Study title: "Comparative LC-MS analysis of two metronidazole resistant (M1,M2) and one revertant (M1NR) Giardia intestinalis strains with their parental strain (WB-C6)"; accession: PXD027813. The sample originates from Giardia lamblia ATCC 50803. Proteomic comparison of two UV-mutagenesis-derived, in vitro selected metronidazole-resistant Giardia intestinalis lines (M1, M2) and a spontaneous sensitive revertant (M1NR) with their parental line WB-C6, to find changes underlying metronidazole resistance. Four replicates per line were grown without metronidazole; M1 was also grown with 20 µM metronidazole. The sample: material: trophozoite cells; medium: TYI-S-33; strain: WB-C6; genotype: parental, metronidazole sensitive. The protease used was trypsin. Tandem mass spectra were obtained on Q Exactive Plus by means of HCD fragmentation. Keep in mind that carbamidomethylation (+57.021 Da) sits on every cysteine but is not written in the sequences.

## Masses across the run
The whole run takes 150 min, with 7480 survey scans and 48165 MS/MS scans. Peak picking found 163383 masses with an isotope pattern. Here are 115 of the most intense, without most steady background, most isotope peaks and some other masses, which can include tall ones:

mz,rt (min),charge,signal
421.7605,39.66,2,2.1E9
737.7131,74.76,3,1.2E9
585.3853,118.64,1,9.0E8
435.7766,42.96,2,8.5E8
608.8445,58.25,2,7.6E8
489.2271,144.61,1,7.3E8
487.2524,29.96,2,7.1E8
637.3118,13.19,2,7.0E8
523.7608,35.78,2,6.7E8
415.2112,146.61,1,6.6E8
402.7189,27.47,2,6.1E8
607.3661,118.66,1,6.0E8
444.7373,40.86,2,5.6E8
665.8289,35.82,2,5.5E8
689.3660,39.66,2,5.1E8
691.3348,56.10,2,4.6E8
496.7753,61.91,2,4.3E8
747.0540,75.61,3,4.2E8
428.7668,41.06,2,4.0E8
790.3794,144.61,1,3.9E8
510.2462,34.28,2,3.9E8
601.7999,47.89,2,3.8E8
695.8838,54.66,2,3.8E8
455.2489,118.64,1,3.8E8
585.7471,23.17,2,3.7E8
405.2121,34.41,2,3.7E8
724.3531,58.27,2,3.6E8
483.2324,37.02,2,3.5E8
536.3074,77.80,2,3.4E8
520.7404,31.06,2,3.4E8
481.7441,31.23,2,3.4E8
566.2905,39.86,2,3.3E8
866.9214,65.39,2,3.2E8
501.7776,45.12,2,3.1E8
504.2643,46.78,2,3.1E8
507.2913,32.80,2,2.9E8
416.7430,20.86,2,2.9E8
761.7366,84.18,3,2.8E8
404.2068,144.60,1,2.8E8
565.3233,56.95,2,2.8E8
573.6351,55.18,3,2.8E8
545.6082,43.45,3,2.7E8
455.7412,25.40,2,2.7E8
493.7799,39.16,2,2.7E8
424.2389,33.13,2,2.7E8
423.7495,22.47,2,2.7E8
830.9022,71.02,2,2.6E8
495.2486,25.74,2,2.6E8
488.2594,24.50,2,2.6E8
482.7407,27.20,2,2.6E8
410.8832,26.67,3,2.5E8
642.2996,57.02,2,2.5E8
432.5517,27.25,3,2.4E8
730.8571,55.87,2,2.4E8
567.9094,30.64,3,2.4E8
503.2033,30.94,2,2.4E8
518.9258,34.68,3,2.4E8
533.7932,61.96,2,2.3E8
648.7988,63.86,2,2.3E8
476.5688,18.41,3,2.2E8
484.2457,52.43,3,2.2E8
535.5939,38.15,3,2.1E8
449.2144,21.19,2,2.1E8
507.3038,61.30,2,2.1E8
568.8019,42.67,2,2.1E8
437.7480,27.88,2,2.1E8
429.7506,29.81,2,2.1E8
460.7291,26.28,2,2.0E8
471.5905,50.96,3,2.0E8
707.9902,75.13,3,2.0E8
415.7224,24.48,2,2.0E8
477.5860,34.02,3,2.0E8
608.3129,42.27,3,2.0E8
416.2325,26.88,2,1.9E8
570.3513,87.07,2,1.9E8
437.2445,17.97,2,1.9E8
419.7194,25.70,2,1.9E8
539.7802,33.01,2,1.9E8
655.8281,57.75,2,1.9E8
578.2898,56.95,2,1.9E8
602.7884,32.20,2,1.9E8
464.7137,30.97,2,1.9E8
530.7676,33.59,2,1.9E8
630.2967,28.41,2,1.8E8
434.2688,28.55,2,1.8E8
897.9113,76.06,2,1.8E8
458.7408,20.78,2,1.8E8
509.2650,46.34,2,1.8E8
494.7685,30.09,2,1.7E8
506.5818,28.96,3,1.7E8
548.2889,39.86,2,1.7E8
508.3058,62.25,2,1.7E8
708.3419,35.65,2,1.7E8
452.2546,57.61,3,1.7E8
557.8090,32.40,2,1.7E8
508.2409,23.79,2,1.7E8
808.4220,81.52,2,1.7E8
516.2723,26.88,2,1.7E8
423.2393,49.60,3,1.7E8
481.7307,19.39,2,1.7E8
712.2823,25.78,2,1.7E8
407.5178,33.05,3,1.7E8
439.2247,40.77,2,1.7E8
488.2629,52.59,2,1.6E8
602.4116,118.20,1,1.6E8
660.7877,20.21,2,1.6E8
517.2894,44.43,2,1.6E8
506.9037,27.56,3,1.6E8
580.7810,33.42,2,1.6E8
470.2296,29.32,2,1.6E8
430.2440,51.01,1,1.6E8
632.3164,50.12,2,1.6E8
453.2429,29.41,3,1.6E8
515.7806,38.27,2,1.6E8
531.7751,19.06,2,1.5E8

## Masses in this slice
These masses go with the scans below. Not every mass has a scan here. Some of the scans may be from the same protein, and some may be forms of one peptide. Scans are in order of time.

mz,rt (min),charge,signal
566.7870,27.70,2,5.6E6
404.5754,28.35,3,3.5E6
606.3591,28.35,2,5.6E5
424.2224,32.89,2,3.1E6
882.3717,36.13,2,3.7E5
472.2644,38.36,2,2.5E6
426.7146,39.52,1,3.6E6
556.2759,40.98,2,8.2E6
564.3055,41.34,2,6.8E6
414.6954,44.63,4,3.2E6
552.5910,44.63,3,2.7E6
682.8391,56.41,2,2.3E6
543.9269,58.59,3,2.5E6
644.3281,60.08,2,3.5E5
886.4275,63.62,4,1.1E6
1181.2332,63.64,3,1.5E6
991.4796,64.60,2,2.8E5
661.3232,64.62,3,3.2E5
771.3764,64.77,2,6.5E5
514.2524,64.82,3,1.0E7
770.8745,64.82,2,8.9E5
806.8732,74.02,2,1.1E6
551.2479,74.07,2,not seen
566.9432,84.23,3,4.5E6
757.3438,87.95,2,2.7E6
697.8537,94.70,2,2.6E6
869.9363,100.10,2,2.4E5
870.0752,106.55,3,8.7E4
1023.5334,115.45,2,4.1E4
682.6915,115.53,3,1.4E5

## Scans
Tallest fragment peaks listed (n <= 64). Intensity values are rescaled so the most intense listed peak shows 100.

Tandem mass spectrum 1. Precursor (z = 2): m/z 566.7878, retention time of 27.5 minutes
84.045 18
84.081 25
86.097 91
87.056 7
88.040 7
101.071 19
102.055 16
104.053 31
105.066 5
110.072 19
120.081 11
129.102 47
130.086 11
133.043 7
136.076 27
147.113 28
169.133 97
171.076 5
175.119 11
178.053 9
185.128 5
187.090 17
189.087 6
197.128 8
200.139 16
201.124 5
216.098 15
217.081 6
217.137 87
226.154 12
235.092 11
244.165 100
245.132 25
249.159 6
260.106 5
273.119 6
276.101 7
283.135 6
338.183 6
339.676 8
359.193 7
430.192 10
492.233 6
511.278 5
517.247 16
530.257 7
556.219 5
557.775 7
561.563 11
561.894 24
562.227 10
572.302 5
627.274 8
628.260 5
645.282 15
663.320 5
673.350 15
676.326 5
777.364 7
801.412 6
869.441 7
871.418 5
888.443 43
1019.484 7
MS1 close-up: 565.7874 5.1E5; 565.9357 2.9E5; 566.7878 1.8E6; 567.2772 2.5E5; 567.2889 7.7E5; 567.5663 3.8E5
Assigned peaks: 84.05 [Imm-Q-NH3], 84.08 [Imm-K-NH3], 86.10 [Imm-L/I], 87.06 [Imm-N], 88.04 [Imm-D], 101.07 [Imm-Q], 104.05 [Imm-M], 129.10 [y1-H2O], 130.09 [y1-NH3], 147.11 [y1], 216.10 [internal SQ], 217.14 [a2], 226.15 [y2-H2O], 244.17 [y2], 245.13 [b2], 359.19 [y3], 430.19 [internal TNVD], 572.30 [y5], 673.35 [y6], 801.41 [y7], 871.42 [y8-NH3], 888.44 [y8], 1019.48 [y9]
Proposed sequence: LMSQTNVDPK
Probability correct: 99%
From: Flagella associated protein (GL50803_0041512, A0A644FDU4)

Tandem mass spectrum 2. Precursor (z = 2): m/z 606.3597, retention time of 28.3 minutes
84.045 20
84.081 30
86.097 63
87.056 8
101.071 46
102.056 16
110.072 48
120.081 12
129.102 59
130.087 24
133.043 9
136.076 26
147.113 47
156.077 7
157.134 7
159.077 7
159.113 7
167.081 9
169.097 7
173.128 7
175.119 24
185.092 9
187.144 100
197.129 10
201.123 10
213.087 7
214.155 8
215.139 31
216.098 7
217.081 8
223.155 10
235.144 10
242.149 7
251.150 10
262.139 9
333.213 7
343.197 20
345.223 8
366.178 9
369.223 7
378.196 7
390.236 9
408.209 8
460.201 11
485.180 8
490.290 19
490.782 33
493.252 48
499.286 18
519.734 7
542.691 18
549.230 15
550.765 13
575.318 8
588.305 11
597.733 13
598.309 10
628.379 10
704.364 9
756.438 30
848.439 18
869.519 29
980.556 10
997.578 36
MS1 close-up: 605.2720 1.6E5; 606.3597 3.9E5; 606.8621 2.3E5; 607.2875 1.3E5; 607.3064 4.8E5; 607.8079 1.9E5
Assigned peaks: 84.05 [Imm-E-H2O], 84.08 [Imm-K-NH3], 86.10 [Imm-L/I], 101.07 [Imm-Q], 102.06 [Imm-E], 129.10 [y1-H2O], 130.09 [y1-NH3], 147.11 [y1], 187.14 [a2], 197.13 [b2-H2O], 214.16 [internal IQ-CO], 215.14 [b2], 242.15 [internal IQ], 343.20 [b3], 490.29 [y8-H2O^2], 490.78 [y8-NH3^2], 628.38 [y5], 756.44 [y6], 869.52 [y7], 980.56 [y8-NH3], 997.58 [y8]
Proposed sequence: TIQIQERPVK
Probability correct: 99%
From: Flagella associated protein (GL50803_0041512, A0A644FDU4)

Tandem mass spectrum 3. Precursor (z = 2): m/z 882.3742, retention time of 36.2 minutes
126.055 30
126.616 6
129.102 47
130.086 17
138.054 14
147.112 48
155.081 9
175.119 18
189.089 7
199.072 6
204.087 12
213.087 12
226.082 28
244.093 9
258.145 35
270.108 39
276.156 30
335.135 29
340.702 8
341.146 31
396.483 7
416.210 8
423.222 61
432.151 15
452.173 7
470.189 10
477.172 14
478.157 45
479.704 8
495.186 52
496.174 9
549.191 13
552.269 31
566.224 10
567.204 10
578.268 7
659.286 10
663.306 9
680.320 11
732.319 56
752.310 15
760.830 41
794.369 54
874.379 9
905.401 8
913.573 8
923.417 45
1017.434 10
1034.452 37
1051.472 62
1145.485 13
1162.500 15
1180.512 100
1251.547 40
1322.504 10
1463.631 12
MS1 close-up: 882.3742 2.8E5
Assigned peaks: 129.10 [y1-H2O], 130.09 [y1-NH3], 147.11 [y1], 155.08 [internal GP], 213.09 [internal PD], 226.08 [b2-H2O], 244.09 [b2], 258.15 [y2-H2O], 270.11 [internal GPD], 276.16 [y2], 341.15 [internal GPDA], 423.22 [y3], 495.19 [b5-H2O], 552.27 [y4], 566.22 [b6-H2O], 567.20 [b6-NH3], 663.31 [y5-NH3], 680.32 [y5], 732.32 [y12^2], 752.31 [y13-NH3^2], 760.83 [y13^2], 794.37 [y6], 905.40 [y7-H2O], 923.42 [y7], 1034.45 [y8-NH3], 1051.47 [y8], 1162.50 [y9-H2O], 1180.51 [y9], 1251.55 [y10], 1463.63 [y12]
Proposed sequence: ENGPDAEQENQEFEK
Probability correct: 99%
From: U3 small nucleolar RNA-associated protein 20 domain-containing protein (GL50803_0091324, A8B549)

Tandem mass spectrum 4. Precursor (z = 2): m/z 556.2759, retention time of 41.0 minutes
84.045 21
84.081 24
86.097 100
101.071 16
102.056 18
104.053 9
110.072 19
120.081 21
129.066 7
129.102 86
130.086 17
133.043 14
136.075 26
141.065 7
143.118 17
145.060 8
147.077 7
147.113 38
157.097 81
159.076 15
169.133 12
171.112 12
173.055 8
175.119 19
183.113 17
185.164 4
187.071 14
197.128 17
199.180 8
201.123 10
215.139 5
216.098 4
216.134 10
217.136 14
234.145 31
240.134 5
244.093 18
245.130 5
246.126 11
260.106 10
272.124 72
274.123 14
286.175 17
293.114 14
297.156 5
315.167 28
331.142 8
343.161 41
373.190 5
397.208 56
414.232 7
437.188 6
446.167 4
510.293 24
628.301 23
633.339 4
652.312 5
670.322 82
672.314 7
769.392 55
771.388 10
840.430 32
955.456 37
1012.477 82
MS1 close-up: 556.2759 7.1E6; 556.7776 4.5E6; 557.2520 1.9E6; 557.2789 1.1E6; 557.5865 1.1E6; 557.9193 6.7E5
Assigned peaks: 84.08 [Imm-K-NH3], 86.10 [Imm-L/I], 129.10 [a2], 130.09 [y1-NH3], 133.04 [Imm-C(cam)], 136.08 [Imm-Y], 143.12 [internal AV-CO], 145.06 [internal GD-CO], 147.11 [y1], 157.10 [b2], 159.08 [internal DA-CO], 171.11 [internal AV], 173.06 [internal GD], 187.07 [internal DA], 216.13 [y2-H2O], 234.15 [y2], 244.09 [internal GDA], 246.13 [internal CI-CO], 260.11 [internal VC], 272.12 [b3], 274.12 [internal CI], 315.17 [a4], 331.14 [internal AVC], 343.16 [b4], 373.19 [internal VCI], 397.21 [y3], 437.19 [internal CIY], 510.29 [y4], 652.31 [y5-H2O], 670.32 [y5], 769.39 [y6], 840.43 [y7], 955.46 [y8], 1012.48 [y9]
Proposed sequence: VGDAVCIYSK
Probability correct: 99%
From: Flagella associated protein (GL50803_0041512, A0A644FDU4)

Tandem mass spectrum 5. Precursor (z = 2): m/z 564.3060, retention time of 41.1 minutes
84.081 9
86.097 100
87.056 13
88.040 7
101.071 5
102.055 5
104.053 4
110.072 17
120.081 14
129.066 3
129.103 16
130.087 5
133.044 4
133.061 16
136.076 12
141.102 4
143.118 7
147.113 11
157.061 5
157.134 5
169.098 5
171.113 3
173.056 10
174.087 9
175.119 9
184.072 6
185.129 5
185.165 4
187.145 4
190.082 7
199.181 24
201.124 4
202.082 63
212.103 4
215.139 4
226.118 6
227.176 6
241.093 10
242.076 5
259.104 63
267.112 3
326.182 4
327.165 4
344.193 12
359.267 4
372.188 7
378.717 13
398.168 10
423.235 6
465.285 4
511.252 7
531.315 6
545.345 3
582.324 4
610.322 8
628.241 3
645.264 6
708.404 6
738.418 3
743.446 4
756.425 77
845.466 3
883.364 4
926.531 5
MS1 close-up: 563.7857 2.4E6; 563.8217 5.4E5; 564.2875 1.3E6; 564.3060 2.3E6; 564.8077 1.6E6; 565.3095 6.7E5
Assigned peaks: 84.08 [Imm-K-NH3], 86.10 [Imm-L/I], 87.06 [a1], 88.04 [Imm-D], 101.07 [Imm-Q], 129.10 [y1-H2O], 130.09 [y1-NH3], 143.12 [internal GI-CO], 147.11 [y1], 171.11 [internal GI], 173.06 [internal GD], 174.09 [a2], 184.07 [b2-H2O], 202.08 [b2], 226.12 [internal PQ], 241.09 [b3-H2O], 242.08 [b3-NH3], 259.10 [b3], 344.19 [a4], 359.27 [y3], 372.19 [b4], 378.72 [y7^2], 398.17 [internal PQGD], 511.25 [internal PQGDL], 531.32 [y5], 610.32 [internal PQGDLV], 738.42 [y7-H2O], 756.43 [y7], 926.53 [y9]
Proposed sequence: NSGIPQGDLVK
Probability correct: 99%
From: Flagella associated protein (GL50803_0041512, A0A644FDU4)

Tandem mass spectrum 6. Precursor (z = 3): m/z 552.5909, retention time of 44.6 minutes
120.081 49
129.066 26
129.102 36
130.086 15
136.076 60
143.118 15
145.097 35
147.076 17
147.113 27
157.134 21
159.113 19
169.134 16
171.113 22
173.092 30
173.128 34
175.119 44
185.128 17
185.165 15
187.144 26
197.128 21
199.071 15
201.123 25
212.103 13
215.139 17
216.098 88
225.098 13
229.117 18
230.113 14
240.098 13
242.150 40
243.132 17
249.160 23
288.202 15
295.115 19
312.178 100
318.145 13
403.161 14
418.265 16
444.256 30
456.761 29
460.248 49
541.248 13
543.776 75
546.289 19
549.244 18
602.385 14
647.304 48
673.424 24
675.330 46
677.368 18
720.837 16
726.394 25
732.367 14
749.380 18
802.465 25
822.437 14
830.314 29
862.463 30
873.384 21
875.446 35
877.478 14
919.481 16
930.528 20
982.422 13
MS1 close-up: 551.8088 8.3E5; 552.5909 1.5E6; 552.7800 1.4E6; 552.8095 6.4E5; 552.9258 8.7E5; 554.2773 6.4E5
Assigned peaks: 120.08 [Imm-F], 175.12 [y1], 199.07 [b2-NH3], 216.10 [b2], 312.18 [y2], 541.25 [b10-NH3^2], 549.24 [y9^2], 647.30 [y11^2], 720.84 [y12^2], 873.38 [y7]
Proposed sequence: TNFPVSHSLDMDHR
Probability correct: 90%
From: Flagella associated protein (GL50803_0041512, A0A644FDU4)

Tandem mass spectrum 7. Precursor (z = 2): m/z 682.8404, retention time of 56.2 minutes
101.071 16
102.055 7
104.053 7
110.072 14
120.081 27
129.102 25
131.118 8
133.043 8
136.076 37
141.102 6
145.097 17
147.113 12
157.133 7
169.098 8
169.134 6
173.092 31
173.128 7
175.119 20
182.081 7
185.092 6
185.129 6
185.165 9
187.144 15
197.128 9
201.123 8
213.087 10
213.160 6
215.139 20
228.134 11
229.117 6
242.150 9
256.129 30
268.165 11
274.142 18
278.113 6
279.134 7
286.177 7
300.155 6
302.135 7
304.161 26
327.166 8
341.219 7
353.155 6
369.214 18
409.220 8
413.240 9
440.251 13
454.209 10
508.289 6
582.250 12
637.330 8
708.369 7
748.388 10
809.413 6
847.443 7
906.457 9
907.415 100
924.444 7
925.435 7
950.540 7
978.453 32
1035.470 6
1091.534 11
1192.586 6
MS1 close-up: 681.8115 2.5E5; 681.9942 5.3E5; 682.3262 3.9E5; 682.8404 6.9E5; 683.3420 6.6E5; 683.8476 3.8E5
Assigned peaks: 102.06 [Imm-E], 136.08 [Imm-Y], 141.10 [internal AP-CO], 145.10 [a2], 157.13 [internal LA-CO], 169.10 [internal AP], 173.09 [b2], 175.12 [y1], 185.13 [internal LA], 187.14 [internal TL-CO], 197.13 [internal TL-H2O], 201.12 [internal ID-CO], 215.14 [internal TL], 229.12 [internal ID], 256.13 [b3-H2O], 268.17 [internal ATL-H2O], 274.14 [b3], 286.18 [internal ATL], 304.16 [y2], 369.21 [b4-H2O], 440.25 [b5-H2O], 454.21 [y7^2], 582.25 [y4], 907.42 [y7], 978.45 [y8], 1091.53 [y9], 1192.59 [y10]
Proposed sequence: TATLAPIDYDER
Probability correct: 99%
From: Flagella associated protein (GL50803_0041512, A0A644FDU4)

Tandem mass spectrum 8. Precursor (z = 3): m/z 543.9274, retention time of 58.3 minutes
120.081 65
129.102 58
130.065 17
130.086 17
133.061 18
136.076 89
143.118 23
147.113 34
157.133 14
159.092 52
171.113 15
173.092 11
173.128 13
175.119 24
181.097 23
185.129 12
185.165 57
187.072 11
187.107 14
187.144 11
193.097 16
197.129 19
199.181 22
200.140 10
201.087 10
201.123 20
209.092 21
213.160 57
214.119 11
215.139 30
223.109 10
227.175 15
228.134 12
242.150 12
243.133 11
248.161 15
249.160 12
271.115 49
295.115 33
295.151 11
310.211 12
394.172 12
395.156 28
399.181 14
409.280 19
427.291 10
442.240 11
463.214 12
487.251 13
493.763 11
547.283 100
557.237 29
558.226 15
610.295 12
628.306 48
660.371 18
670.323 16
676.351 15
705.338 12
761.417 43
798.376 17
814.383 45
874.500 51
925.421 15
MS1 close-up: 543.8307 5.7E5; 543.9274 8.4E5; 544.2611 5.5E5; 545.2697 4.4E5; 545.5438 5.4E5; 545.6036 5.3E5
Assigned peaks: 129.10 [y1-H2O], 130.09 [y1-NH3], 136.08 [Imm-Y], 147.11 [y1], 159.09 [Imm-W], 209.09 [b2-NH3], 248.16 [y2], 394.17 [b4-H2O], 395.16 [b4-NH3], 399.18 [y7-NH3^2], 442.24 [y4], 463.21 [y8-NH3^2], 557.24 [b5-H2O], 558.23 [b5-NH3], 610.30 [y6-H2O], 628.31 [y6], 670.32 [b6-H2O], 798.38 [b7-H2O], 814.38 [y7], 925.42 [y8-NH3]
Proposed sequence: QPADYLQWGEGHTK
Probability correct: 90%
From: Flagella associated protein (GL50803_0041512, A0A644FDU4)

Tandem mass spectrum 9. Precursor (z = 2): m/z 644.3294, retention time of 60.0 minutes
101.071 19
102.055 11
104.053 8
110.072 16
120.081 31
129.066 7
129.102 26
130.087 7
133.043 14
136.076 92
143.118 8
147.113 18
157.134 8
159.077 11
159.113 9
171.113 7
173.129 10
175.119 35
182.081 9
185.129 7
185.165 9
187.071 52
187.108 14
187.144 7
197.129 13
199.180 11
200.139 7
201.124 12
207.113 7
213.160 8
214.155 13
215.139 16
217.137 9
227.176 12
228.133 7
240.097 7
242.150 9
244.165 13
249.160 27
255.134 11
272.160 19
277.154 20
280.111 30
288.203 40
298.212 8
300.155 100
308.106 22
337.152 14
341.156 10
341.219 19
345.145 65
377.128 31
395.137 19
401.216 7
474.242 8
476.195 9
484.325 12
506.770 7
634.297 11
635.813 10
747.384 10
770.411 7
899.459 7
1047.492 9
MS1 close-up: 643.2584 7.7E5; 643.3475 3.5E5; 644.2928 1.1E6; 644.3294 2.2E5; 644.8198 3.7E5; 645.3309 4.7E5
Assigned peaks: none
Proposed sequence: none found

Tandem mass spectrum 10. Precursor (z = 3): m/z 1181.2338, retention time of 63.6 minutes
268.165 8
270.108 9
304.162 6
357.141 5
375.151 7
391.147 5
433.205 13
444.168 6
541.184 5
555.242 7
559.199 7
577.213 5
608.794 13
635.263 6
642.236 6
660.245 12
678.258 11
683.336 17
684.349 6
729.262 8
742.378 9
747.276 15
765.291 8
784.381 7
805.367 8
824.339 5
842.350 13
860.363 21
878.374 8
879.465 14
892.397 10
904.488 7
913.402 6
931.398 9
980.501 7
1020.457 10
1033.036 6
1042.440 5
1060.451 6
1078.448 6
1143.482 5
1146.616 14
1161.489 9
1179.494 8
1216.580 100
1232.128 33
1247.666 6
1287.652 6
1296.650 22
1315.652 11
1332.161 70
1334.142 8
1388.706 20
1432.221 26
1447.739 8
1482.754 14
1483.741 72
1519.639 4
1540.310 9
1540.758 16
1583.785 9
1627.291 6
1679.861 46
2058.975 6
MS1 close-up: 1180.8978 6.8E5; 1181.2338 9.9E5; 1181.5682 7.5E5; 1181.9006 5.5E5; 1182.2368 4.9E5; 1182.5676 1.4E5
Assigned peaks: 268.17 [internal VPA], 270.11 [b3-H2O], 304.16 [y2], 357.14 [b4-H2O], 375.15 [b4], 391.15 [internal SSDT], 433.21 [y3], 444.17 [b5-H2O], 555.24 [internal PAEEQ], 559.20 [b6-H2O], 577.21 [b6], 608.79 [y11^2], 635.26 [y5], 660.25 [b7-H2O], 678.26 [b7], 683.34 [internal PAEEQK], 742.38 [y14^2], 747.28 [b8-H2O], 765.29 [b8], 805.37 [y7], 860.36 [b9-H2O], 878.37 [b9], 892.40 [y8], 904.49 [y17^2], 931.40 [b10-H2O], 1020.46 [y9], 1033.04 [y19^2], 1060.45 [b11-H2O], 1078.45 [b11], 1161.49 [b12-H2O], 1179.49 [b12], 1216.58 [y11], 1232.13 [y23^2], 1287.65 [y24-H2O^2], 1296.65 [y24^2], 1315.65 [y12], 1332.16 [y25^2], 1388.71 [y26^2], 1432.22 [y27^2], 1482.75 [y28^2], 1483.74 [y14], 1583.79 [y30^2], 1627.29 [y31^2], 1679.86 [y16]
Proposed sequence: GTESSDTSIAETPAEEQKPVPAVPVQSGLSDEER as its M+1 isotope
Probability correct: 99%
From: Spindle pole protein (GL50803_007031, A8BCS1)

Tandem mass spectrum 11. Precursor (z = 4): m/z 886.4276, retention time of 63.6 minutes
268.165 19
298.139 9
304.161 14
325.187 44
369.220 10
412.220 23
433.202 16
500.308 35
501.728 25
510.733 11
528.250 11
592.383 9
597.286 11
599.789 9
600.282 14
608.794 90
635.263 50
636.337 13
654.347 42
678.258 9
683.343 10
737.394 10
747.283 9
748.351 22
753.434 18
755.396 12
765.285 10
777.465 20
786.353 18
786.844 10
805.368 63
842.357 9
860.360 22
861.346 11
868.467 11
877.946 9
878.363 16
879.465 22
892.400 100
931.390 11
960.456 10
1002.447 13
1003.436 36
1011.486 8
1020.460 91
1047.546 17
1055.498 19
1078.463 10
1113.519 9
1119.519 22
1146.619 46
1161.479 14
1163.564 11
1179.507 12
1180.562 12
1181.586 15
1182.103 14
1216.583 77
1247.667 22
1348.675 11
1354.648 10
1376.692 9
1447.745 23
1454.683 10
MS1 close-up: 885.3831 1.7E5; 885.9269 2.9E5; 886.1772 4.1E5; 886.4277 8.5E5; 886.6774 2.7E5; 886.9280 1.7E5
Assigned peaks: 268.17 [internal VPA], 298.14 [internal PAE], 304.16 [y2], 325.19 [internal PVQ], 412.22 [internal PVQS], 433.20 [y3], 501.73 [y9-H2O^2], 510.73 [y9^2], 599.79 [y11-H2O^2], 600.28 [y11-NH3^2], 608.79 [y11^2], 635.26 [y5], 678.26 [b7], 747.28 [b8-H2O], 748.35 [y6], 765.29 [b8], 805.37 [y7], 860.36 [b9-H2O], 878.36 [b9], 892.40 [y8], 931.39 [b10-H2O], 1002.45 [y9-H2O], 1003.44 [y9-NH3], 1020.46 [y9], 1078.46 [b11], 1113.52 [b22^2], 1119.52 [y10], 1161.48 [b12-H2O], 1179.51 [b12], 1181.59 [y22^2], 1216.58 [y11]
Proposed sequence: GTESSDTSIAETPAEEQKPVPAVPVQSGLSDEER as its M+2 isotope
Probability correct: 90%
From: Spindle pole protein (GL50803_007031, A8BCS1)

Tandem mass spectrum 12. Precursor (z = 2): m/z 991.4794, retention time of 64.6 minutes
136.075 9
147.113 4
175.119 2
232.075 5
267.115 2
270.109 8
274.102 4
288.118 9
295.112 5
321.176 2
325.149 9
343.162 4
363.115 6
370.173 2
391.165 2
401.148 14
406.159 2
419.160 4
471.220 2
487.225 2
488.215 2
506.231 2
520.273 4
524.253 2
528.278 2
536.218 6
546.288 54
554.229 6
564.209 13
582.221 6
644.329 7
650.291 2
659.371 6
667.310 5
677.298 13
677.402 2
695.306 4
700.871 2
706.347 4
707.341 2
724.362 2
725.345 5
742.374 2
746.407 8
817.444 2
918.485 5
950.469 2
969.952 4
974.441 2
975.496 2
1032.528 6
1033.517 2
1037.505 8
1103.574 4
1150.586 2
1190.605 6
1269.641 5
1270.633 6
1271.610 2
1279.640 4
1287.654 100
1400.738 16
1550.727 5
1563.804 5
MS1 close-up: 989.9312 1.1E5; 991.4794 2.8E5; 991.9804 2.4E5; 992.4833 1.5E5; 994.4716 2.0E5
Assigned peaks: 136.08 [Imm-Y], 147.11 [y1], 267.12 [internal MY-CO], 270.11 [b3-H2O], 288.12 [b3], 295.11 [internal MY], 321.18 [y3], 370.17 [internal PSAN], 391.17 [a4], 401.15 [b4-H2O], 419.16 [b4], 471.22 [internal PSANT], 528.28 [y5-H2O], 546.29 [y5], 554.23 [a5], 564.21 [b5-H2O], 582.22 [b5], 644.33 [y13^2], 659.37 [y6], 667.31 [a6], 677.30 [b6-H2O], 695.31 [b6], 700.87 [y14^2], 746.41 [y7], 817.44 [y8], 918.49 [y9], 1032.53 [y10], 1103.57 [y11], 1190.61 [y12], 1269.64 [y13-H2O], 1270.63 [y13-NH3], 1287.65 [y13], 1400.74 [y14], 1563.80 [y15]
Proposed sequence: EGTMYLPSANTASLPQSSK
Probability correct: 99%
From: Spindle pole protein (GL50803_007031, A8BCS1)

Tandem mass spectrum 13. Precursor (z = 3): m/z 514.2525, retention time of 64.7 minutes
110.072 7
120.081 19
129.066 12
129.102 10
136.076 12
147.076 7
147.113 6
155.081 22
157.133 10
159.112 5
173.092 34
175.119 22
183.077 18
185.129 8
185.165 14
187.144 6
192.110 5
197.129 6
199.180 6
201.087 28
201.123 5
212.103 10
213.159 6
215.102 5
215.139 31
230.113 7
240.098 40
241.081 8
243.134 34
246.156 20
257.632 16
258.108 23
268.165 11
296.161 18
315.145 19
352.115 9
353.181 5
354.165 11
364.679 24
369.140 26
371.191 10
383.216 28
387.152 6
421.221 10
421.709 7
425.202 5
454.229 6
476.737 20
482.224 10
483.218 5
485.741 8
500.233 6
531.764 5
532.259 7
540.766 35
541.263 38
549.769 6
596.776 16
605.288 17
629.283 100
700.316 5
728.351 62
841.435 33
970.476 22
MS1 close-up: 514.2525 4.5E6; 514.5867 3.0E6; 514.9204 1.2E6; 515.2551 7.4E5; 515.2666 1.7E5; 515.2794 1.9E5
Assigned peaks: 110.07 [Imm-H], 157.13 [internal AL-CO], 173.09 [a2], 175.12 [y1], 183.08 [b2-H2O], 185.13 [internal AL], 185.17 [internal LV-CO], 192.11 [y3^2], 201.09 [b2], 213.16 [internal LV], 215.10 [internal VD], 215.14 [internal LE-CO], 230.11 [internal EQ-CO], 240.10 [internal EQ-H2O], 243.13 [internal LE], 246.16 [y2], 257.63 [y4^2], 258.11 [internal EQ], 296.16 [b3-H2O], 315.15 [y5^2], 353.18 [internal LEQ-H2O], 364.68 [y6^2], 369.14 [internal EQE-H2O], 371.19 [internal LEQ], 383.22 [y3], 387.15 [internal EQE], 421.22 [y7^2], 425.20 [b4-H2O], 476.74 [y8-H2O^2], 485.74 [y8^2], 500.23 [internal LEQE], 540.77 [y9-H2O^2], 541.26 [y9-NH3^2], 549.77 [y9^2], 605.29 [y10-H2O^2], 629.28 [y5], 700.32 [b6], 728.35 [y6], 841.44 [y7], 970.48 [y8]
Proposed sequence: EALEQELVDMHAR
Probability correct: 99%
From: Spindle pole protein (GL50803_007031, A8BCS1)

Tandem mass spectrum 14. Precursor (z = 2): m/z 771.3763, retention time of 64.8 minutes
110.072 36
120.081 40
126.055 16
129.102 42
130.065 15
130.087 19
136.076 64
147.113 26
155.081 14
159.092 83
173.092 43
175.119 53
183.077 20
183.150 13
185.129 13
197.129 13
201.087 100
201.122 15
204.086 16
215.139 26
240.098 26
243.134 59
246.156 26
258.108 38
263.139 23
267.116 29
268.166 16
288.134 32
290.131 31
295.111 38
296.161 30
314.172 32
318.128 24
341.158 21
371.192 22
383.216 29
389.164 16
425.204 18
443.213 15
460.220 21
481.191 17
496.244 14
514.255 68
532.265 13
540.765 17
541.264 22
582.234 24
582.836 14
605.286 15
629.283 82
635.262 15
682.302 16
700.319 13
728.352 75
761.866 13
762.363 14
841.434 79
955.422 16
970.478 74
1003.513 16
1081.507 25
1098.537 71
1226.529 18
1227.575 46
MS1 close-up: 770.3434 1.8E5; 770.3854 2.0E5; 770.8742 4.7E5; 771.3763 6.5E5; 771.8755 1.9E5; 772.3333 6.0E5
Assigned peaks: 110.07 [Imm-H], 173.09 [a2], 175.12 [y1], 183.08 [b2-H2O], 185.13 [internal AL], 201.09 [b2], 215.14 [internal LE-CO], 240.10 [internal EQ-H2O], 243.13 [internal LE], 246.16 [y2], 258.11 [internal EQ], 296.16 [b3-H2O], 314.17 [b3], 371.19 [internal LEQ], 383.22 [y3], 425.20 [b4-H2O], 443.21 [b4], 496.24 [y4-H2O], 514.26 [y4], 540.77 [y9-H2O^2], 541.26 [y9-NH3^2], 605.29 [y10-H2O^2], 629.28 [y5], 682.30 [b6-H2O], 700.32 [b6], 728.35 [y6], 761.87 [prec-H2O^2], 762.36 [prec-NH3^2], 841.43 [y7], 970.48 [y8], 1081.51 [y9-NH3], 1098.54 [y9], 1227.58 [y10]
Proposed sequence: EALEQELVDMHAR as its M+1 isotope
Probability correct: 99%
From: Spindle pole protein (GL50803_007031, A8BCS1)

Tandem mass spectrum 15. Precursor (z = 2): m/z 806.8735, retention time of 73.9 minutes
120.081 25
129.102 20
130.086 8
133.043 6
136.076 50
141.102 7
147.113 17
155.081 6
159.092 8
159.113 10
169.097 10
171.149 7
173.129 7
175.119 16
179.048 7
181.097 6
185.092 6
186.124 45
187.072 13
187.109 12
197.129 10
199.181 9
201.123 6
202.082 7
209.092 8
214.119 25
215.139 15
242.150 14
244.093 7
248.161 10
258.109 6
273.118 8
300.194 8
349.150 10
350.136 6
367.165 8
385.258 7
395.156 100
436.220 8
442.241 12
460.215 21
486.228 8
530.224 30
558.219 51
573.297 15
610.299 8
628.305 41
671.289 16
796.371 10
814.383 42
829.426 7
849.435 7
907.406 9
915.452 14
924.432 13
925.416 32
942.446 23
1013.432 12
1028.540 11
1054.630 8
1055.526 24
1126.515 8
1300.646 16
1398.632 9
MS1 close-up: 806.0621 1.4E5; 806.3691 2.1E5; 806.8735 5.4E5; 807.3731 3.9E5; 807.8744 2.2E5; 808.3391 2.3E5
Against scan 8, the neutral mass is about 17.03 Da lighter. The peaks in common include scan 8's y1, y2, y4, y6 and y7.
Assigned peaks: 129.10 [y1-H2O], 130.09 [y1-NH3], 136.08 [Imm-Y], 141.10 [internal PA-CO], 147.11 [y1], 159.09 [Imm-W], 169.10 [internal PA], 181.10 [a2], 187.07 [internal AD], 209.09 [b2], 242.15 [internal LQ], 244.09 [internal GEG], 248.16 [y2], 350.14 [internal ADY], 395.16 [b4], 442.24 [y4], 530.22 [a5], 558.22 [b5], 610.30 [y6-H2O], 628.31 [y6], 796.37 [y7-H2O], 814.38 [y7], 924.43 [y8-H2O], 925.42 [y8-NH3], 942.45 [y8], 1055.53 [y9]
Proposed sequence: [Gln->pyro-Glu]-QPADYLQWGEGHTK
Probability correct: 99%
From: Flagella associated protein (GL50803_0041512, A0A644FDU4)

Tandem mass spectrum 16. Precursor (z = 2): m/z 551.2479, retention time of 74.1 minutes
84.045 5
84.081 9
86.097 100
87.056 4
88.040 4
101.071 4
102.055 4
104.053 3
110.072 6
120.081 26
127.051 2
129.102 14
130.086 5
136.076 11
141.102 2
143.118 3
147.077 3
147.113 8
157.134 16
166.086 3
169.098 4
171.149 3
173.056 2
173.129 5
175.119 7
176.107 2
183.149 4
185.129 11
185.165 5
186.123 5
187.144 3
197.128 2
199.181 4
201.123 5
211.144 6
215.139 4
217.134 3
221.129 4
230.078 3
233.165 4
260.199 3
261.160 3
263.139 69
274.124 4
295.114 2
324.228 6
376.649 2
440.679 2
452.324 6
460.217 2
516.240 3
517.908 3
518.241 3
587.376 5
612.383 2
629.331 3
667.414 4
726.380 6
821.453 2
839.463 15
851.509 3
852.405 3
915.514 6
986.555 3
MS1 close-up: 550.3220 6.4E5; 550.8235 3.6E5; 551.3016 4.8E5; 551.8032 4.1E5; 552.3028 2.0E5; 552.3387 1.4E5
Assigned peaks: none
Proposed sequence: none found

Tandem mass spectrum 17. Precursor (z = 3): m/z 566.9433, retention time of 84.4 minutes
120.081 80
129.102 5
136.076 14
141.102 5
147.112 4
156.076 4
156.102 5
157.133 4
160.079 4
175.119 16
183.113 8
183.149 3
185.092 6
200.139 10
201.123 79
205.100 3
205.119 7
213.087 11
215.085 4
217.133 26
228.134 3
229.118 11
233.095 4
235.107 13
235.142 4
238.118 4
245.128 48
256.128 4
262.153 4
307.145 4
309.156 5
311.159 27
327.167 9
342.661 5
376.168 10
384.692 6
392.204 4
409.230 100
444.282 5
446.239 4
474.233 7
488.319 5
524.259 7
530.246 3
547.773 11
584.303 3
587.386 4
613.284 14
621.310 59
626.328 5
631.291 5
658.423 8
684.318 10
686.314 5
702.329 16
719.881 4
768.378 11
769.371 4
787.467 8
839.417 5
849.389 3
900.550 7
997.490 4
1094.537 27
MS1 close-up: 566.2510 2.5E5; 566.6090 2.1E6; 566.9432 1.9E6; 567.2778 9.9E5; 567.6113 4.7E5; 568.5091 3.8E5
Assigned peaks: 120.08 [Imm-F], 175.12 [y1], 185.09 [internal PD-CO], 201.12 [a2], 205.12 [y3^2], 213.09 [internal PD], 217.13 [internal PF-CO], 229.12 [b2], 238.12 [internal PGT-H2O], 245.13 [internal PF], 256.13 [internal PGT], 311.16 [y5^2], 327.17 [internal PGTA], 376.17 [internal PFM], 384.69 [y6^2], 392.20 [y3-NH3], 409.23 [y3], 474.23 [internal PGTAF], 524.26 [y4], 530.25 [internal PFMPG], 547.77 [y10^2], 621.31 [y5], 631.29 [internal PFMPGT], 768.38 [y6], 839.42 [y7], 997.49 [y9], 1094.54 [y10]
Proposed sequence: DIPFMPGTAFPDPHR as its M+1 isotope
Probability correct: 99%
From: Flagella associated protein (GL50803_0041512, A0A644FDU4)

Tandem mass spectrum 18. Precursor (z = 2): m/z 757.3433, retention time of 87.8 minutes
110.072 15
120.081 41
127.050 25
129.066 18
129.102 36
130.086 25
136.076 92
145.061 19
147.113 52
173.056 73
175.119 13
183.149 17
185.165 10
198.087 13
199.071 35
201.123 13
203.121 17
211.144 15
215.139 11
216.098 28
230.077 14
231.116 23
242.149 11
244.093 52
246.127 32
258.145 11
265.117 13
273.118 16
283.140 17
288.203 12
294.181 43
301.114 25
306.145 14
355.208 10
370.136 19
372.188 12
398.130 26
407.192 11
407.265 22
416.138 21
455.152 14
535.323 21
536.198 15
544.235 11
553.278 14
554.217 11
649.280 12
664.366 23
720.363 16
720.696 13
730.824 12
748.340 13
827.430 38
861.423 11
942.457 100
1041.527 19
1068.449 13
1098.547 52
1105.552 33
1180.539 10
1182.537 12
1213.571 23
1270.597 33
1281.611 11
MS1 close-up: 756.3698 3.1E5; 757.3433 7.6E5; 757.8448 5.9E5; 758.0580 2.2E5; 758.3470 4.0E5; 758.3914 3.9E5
Assigned peaks: 120.08 [Imm-F], 129.07 [internal GA], 129.10 [y1-H2O], 130.09 [y1-NH3], 136.08 [Imm-Y], 145.06 [a2], 147.11 [y1], 173.06 [b2], 216.10 [a3], 230.08 [internal GDG], 242.15 [internal QL], 244.09 [b3], 273.12 [a4], 294.18 [y2], 301.11 [b4], 398.13 [b5-H2O], 407.27 [y3], 416.14 [b5], 455.15 [b6-H2O], 535.32 [y4], 536.20 [internal DYEQ], 554.22 [b7-H2O], 664.37 [y5], 748.34 [prec-H2O^2], 827.43 [y6], 942.46 [y7], 1041.53 [y8], 1098.55 [y9], 1213.57 [y10], 1270.60 [y11]
Proposed sequence: N[Deamidated]GAGDGVDYEQLFK
Probability correct: 98%
From: Spindle pole protein (GL50803_007031, A8BCS1)

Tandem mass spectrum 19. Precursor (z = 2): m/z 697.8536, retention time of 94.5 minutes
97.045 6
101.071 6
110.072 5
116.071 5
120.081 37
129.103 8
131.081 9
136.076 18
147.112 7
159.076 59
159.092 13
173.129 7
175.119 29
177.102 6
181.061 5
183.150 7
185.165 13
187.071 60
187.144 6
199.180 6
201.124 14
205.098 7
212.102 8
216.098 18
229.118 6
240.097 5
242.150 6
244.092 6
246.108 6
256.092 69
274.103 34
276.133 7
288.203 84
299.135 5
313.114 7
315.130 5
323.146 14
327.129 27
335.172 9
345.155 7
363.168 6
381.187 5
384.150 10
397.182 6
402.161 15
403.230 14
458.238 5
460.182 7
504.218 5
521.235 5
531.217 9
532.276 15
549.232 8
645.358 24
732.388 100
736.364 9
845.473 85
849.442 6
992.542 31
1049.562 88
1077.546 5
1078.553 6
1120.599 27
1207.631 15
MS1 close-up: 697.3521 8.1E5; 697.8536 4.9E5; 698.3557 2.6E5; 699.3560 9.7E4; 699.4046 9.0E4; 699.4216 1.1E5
Assigned peaks: 120.08 [Imm-F], 159.08 [a2], 173.13 [internal LS-CO], 175.12 [y1], 177.10 [internal GF-CO], 187.07 [b2], 201.12 [internal LS], 205.10 [internal GF], 216.10 [internal SAG], 229.12 [internal DL], 246.11 [a3], 256.09 [b3-H2O], 274.10 [b3], 276.13 [internal AGF], 288.20 [y2], 327.13 [b4-H2O], 363.17 [internal SAGF], 384.15 [b5-H2O], 402.16 [b5], 403.23 [y3], 521.24 [a6], 531.22 [b6-H2O], 532.28 [y4], 549.23 [b6], 645.36 [y5], 732.39 [y6], 845.47 [y7], 992.54 [y8], 1049.56 [y9], 1120.60 [y10], 1207.63 [y11]
Proposed sequence: DASAGFLSLEDLR as its M+1 isotope
Probability correct: 99%
From: Flagella associated protein (GL50803_0041512, A0A644FDU4)

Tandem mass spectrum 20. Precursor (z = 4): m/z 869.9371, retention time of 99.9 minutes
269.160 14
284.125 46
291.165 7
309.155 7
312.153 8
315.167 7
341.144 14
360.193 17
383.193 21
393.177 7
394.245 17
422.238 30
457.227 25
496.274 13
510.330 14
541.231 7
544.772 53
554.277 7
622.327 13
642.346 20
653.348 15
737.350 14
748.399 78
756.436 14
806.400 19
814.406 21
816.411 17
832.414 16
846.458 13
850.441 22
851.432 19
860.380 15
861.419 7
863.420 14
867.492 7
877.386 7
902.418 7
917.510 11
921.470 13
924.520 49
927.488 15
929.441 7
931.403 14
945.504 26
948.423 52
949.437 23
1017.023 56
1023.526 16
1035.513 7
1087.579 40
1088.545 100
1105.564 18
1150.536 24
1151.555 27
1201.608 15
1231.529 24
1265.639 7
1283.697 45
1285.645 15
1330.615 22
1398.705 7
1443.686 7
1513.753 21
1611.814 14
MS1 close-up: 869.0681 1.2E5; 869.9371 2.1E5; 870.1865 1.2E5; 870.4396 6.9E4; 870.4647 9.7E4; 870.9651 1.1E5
Assigned peaks: 284.13 [internal PGE], 309.16 [internal PPN], 341.14 [internal PQD], 383.19 [internal PGEV], 422.24 [internal IPPN], 496.27 [internal PGEVI], 544.77 [y9^2], 748.40 [y6], 806.40 [y14^2], 863.42 [y7], 877.39 [b7], 931.40 [b8-NH3], 948.42 [b8], 1017.02 [y18^2], 1088.55 [y9], 1201.61 [y10], 1231.53 [b11], 1330.62 [b12], 1443.69 [b13], 1611.81 [y14]
Proposed sequence: QFLECQAAPGEVIPPNLPPESIPQDPYLAER as its M+1 isotope
Probability correct: 90%
From: Flagella associated protein (GL50803_0041512, A0A644FDU4)

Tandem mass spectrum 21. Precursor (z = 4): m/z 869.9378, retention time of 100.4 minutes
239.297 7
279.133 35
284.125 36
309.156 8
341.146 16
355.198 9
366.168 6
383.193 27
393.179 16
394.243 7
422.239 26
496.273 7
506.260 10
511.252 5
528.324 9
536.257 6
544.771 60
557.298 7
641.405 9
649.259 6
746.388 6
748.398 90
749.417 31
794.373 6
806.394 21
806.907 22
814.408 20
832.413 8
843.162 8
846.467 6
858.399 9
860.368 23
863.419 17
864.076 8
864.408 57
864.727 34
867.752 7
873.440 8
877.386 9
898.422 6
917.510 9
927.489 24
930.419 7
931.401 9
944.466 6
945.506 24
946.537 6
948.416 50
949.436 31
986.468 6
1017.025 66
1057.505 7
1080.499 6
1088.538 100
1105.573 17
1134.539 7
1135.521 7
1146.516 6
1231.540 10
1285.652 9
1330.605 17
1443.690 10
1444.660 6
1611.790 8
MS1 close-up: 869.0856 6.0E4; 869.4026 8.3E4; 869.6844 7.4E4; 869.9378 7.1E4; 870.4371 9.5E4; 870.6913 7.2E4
Assigned peaks: 284.13 [internal PGE], 309.16 [internal PPN], 341.15 [internal PQD], 383.19 [internal PGEV], 422.24 [internal IPPN], 496.27 [internal PGEVI], 536.26 [y9-NH3^2], 544.77 [y9^2], 748.40 [y6], 806.39 [y14^2], 860.37 [b7-NH3], 863.42 [y7], 877.39 [b7], 930.42 [b8-H2O], 931.40 [b8-NH3], 948.42 [b8], 1017.03 [y18^2], 1088.54 [y9], 1231.54 [b11], 1330.61 [b12], 1443.69 [b13], 1611.79 [y14]
Proposed sequence: QFLECQAAPGEVIPPNLPPESIPQDPYLAER as its M+1 isotope
Probability correct: 90%
From: Flagella associated protein (GL50803_0041512, A0A644FDU4)

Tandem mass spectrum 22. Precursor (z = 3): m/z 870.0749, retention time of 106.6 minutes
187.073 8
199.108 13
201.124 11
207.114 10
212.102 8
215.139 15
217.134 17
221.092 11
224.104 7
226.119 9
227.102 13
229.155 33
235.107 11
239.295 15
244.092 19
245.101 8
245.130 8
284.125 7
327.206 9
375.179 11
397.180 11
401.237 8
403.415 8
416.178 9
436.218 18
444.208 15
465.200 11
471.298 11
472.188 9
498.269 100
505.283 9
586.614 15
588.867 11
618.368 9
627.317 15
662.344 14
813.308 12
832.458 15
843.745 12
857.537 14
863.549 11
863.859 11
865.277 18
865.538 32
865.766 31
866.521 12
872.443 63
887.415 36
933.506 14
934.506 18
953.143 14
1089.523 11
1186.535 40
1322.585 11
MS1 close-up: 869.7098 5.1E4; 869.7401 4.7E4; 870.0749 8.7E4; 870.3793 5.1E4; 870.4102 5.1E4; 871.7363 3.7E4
Assigned peaks: 207.11 [a2], 235.11 [b2], 416.18 [internal SEQA], 436.22 [y7^2], 465.20 [b4], 498.27 [y4], 627.32 [y5], 1186.54 [y10], 1322.59 [b12]
Proposed sequence: SFTELLSESEQAVDAEPFEPPER as its M+1 isotope
Probability correct: 90%
From: U3 small nucleolar RNA-associated protein 20 domain-containing protein (GL50803_0091324, A8B549)

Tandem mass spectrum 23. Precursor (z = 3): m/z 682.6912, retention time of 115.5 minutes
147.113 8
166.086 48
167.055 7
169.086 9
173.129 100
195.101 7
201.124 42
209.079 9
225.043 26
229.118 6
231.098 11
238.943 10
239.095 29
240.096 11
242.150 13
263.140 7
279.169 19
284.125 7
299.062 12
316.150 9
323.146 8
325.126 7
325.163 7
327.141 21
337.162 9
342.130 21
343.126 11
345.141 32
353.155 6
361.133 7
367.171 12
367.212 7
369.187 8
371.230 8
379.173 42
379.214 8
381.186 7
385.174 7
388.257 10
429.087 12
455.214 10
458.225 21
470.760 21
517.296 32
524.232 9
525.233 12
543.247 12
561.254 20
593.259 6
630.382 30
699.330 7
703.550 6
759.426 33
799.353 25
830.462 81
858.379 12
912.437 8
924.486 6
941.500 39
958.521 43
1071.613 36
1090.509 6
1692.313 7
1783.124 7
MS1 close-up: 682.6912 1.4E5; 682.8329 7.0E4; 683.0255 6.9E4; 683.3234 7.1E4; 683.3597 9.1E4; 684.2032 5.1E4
Assigned peaks: 147.11 [y1], 173.13 [a2], 201.12 [b2], 229.12 [internal LD], 242.15 [internal LQ], 316.15 [b3], 361.13 [internal DSSA], 371.23 [y3-NH3], 385.17 [b4-H2O], 388.26 [y3], 470.76 [y8-H2O^2], 517.30 [y4], 543.25 [b6-H2O], 561.25 [b6], 630.38 [y5], 759.43 [y6], 830.46 [y7], 858.38 [b9-H2O], 941.50 [y8-NH3], 958.52 [y8], 1071.61 [y9]
Proposed sequence: SLDSSAIDSVLQAEIEQLK
Probability correct: 99%
From: Spindle pole protein (GL50803_007031, A8BCS1)

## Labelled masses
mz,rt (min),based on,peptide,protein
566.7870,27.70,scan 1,LMSQTNVDPK,Flagella associated protein (A0A644FDU4)
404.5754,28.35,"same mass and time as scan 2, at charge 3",TIQIQERPVK,Flagella associated protein (A0A644FDU4)
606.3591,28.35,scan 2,TIQIQERPVK,Flagella associated protein (A0A644FDU4)
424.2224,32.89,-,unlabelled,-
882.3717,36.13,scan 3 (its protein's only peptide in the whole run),ENGPDAEQENQEFEK,U3 small nucleolar RNA-associated protein 20 domain-containing protein (A8B549) (rests on one peptide)
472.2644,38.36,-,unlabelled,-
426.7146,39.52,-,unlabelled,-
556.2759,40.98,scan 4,VGDAVCIYSK,Flagella associated protein (A0A644FDU4)
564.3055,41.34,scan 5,NSGIPQGDLVK,Flagella associated protein (A0A644FDU4)
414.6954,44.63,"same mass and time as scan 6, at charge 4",TNFPVSHSLDMDHR,Flagella associated protein (A0A644FDU4)
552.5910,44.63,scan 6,TNFPVSHSLDMDHR,Flagella associated protein (A0A644FDU4)
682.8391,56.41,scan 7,TATLAPIDYDER,Flagella associated protein (A0A644FDU4)
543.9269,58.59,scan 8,QPADYLQWGEGHTK,Flagella associated protein (A0A644FDU4)
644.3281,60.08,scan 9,unlabelled,-
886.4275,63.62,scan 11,GTESSDTSIAETPAEEQKPVPAVPVQSGLSDEER as its M+2 isotope,Spindle pole protein (A8BCS1)
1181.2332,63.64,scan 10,GTESSDTSIAETPAEEQKPVPAVPVQSGLSDEER as its M+1 isotope,Spindle pole protein (A8BCS1)
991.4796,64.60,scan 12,EGTMYLPSANTASLPQSSK,Spindle pole protein (A8BCS1)
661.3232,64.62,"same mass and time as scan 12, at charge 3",EGTMYLPSANTASLPQSSK,Spindle pole protein (A8BCS1)
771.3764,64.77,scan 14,EALEQELVDMHAR as its M+1 isotope,Spindle pole protein (A8BCS1)
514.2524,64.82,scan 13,EALEQELVDMHAR,Spindle pole protein (A8BCS1)
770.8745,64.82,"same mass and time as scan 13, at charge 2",EALEQELVDMHAR,Spindle pole protein (A8BCS1)
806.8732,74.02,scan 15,[Gln->pyro-Glu]-QPADYLQWGEGHTK,Flagella associated protein (A0A644FDU4)
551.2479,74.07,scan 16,unlabelled,-
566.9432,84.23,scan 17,DIPFMPGTAFPDPHR as its M+1 isotope,Flagella associated protein (A0A644FDU4)
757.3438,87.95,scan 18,N[Deamidated]GAGDGVDYEQLFK,Spindle pole protein (A8BCS1)
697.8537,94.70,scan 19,DASAGFLSLEDLR as its M+1 isotope,Flagella associated protein (A0A644FDU4)
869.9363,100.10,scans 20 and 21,QFLECQAAPGEVIPPNLPPESIPQDPYLAER as its M+1 isotope,Flagella associated protein (A0A644FDU4)
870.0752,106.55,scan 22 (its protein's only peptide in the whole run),SFTELLSESEQAVDAEPFEPPER as its M+1 isotope,U3 small nucleolar RNA-associated protein 20 domain-containing protein (A8B549) (rests on one peptide)
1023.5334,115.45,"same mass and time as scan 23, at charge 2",SLDSSAIDSVLQAEIEQLK,Spindle pole protein (A8BCS1)
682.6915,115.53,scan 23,SLDSSAIDSVLQAEIEQLK,Spindle pole protein (A8BCS1)

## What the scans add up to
- Scans 1, 2, 4, 5, 6, 7, 8, 15, 17, 19, 20 and 21: 10 peptides of Flagella associated protein (GL50803_0041512, A0A644FDU4). These scans cover residues 9-47, 68-79, 90-103, 203-223, 233-255 and 268-298 of its 656 residues.
- Scans 3 and 22: 2 peptides of U3 small nucleolar RNA-associated protein 20 domain-containing protein (GL50803_0091324, A8B549). These scans cover residues 1879-1893 and 2933-2955 of its 2981 residues.
- Scans 10, 11, 12, 13, 14, 18 and 23: 5 peptides of Spindle pole protein (GL50803_007031, A8BCS1). These scans cover residues 562-595, 711-723, 784-797, 907-925 and 952-970 of its 995 residues.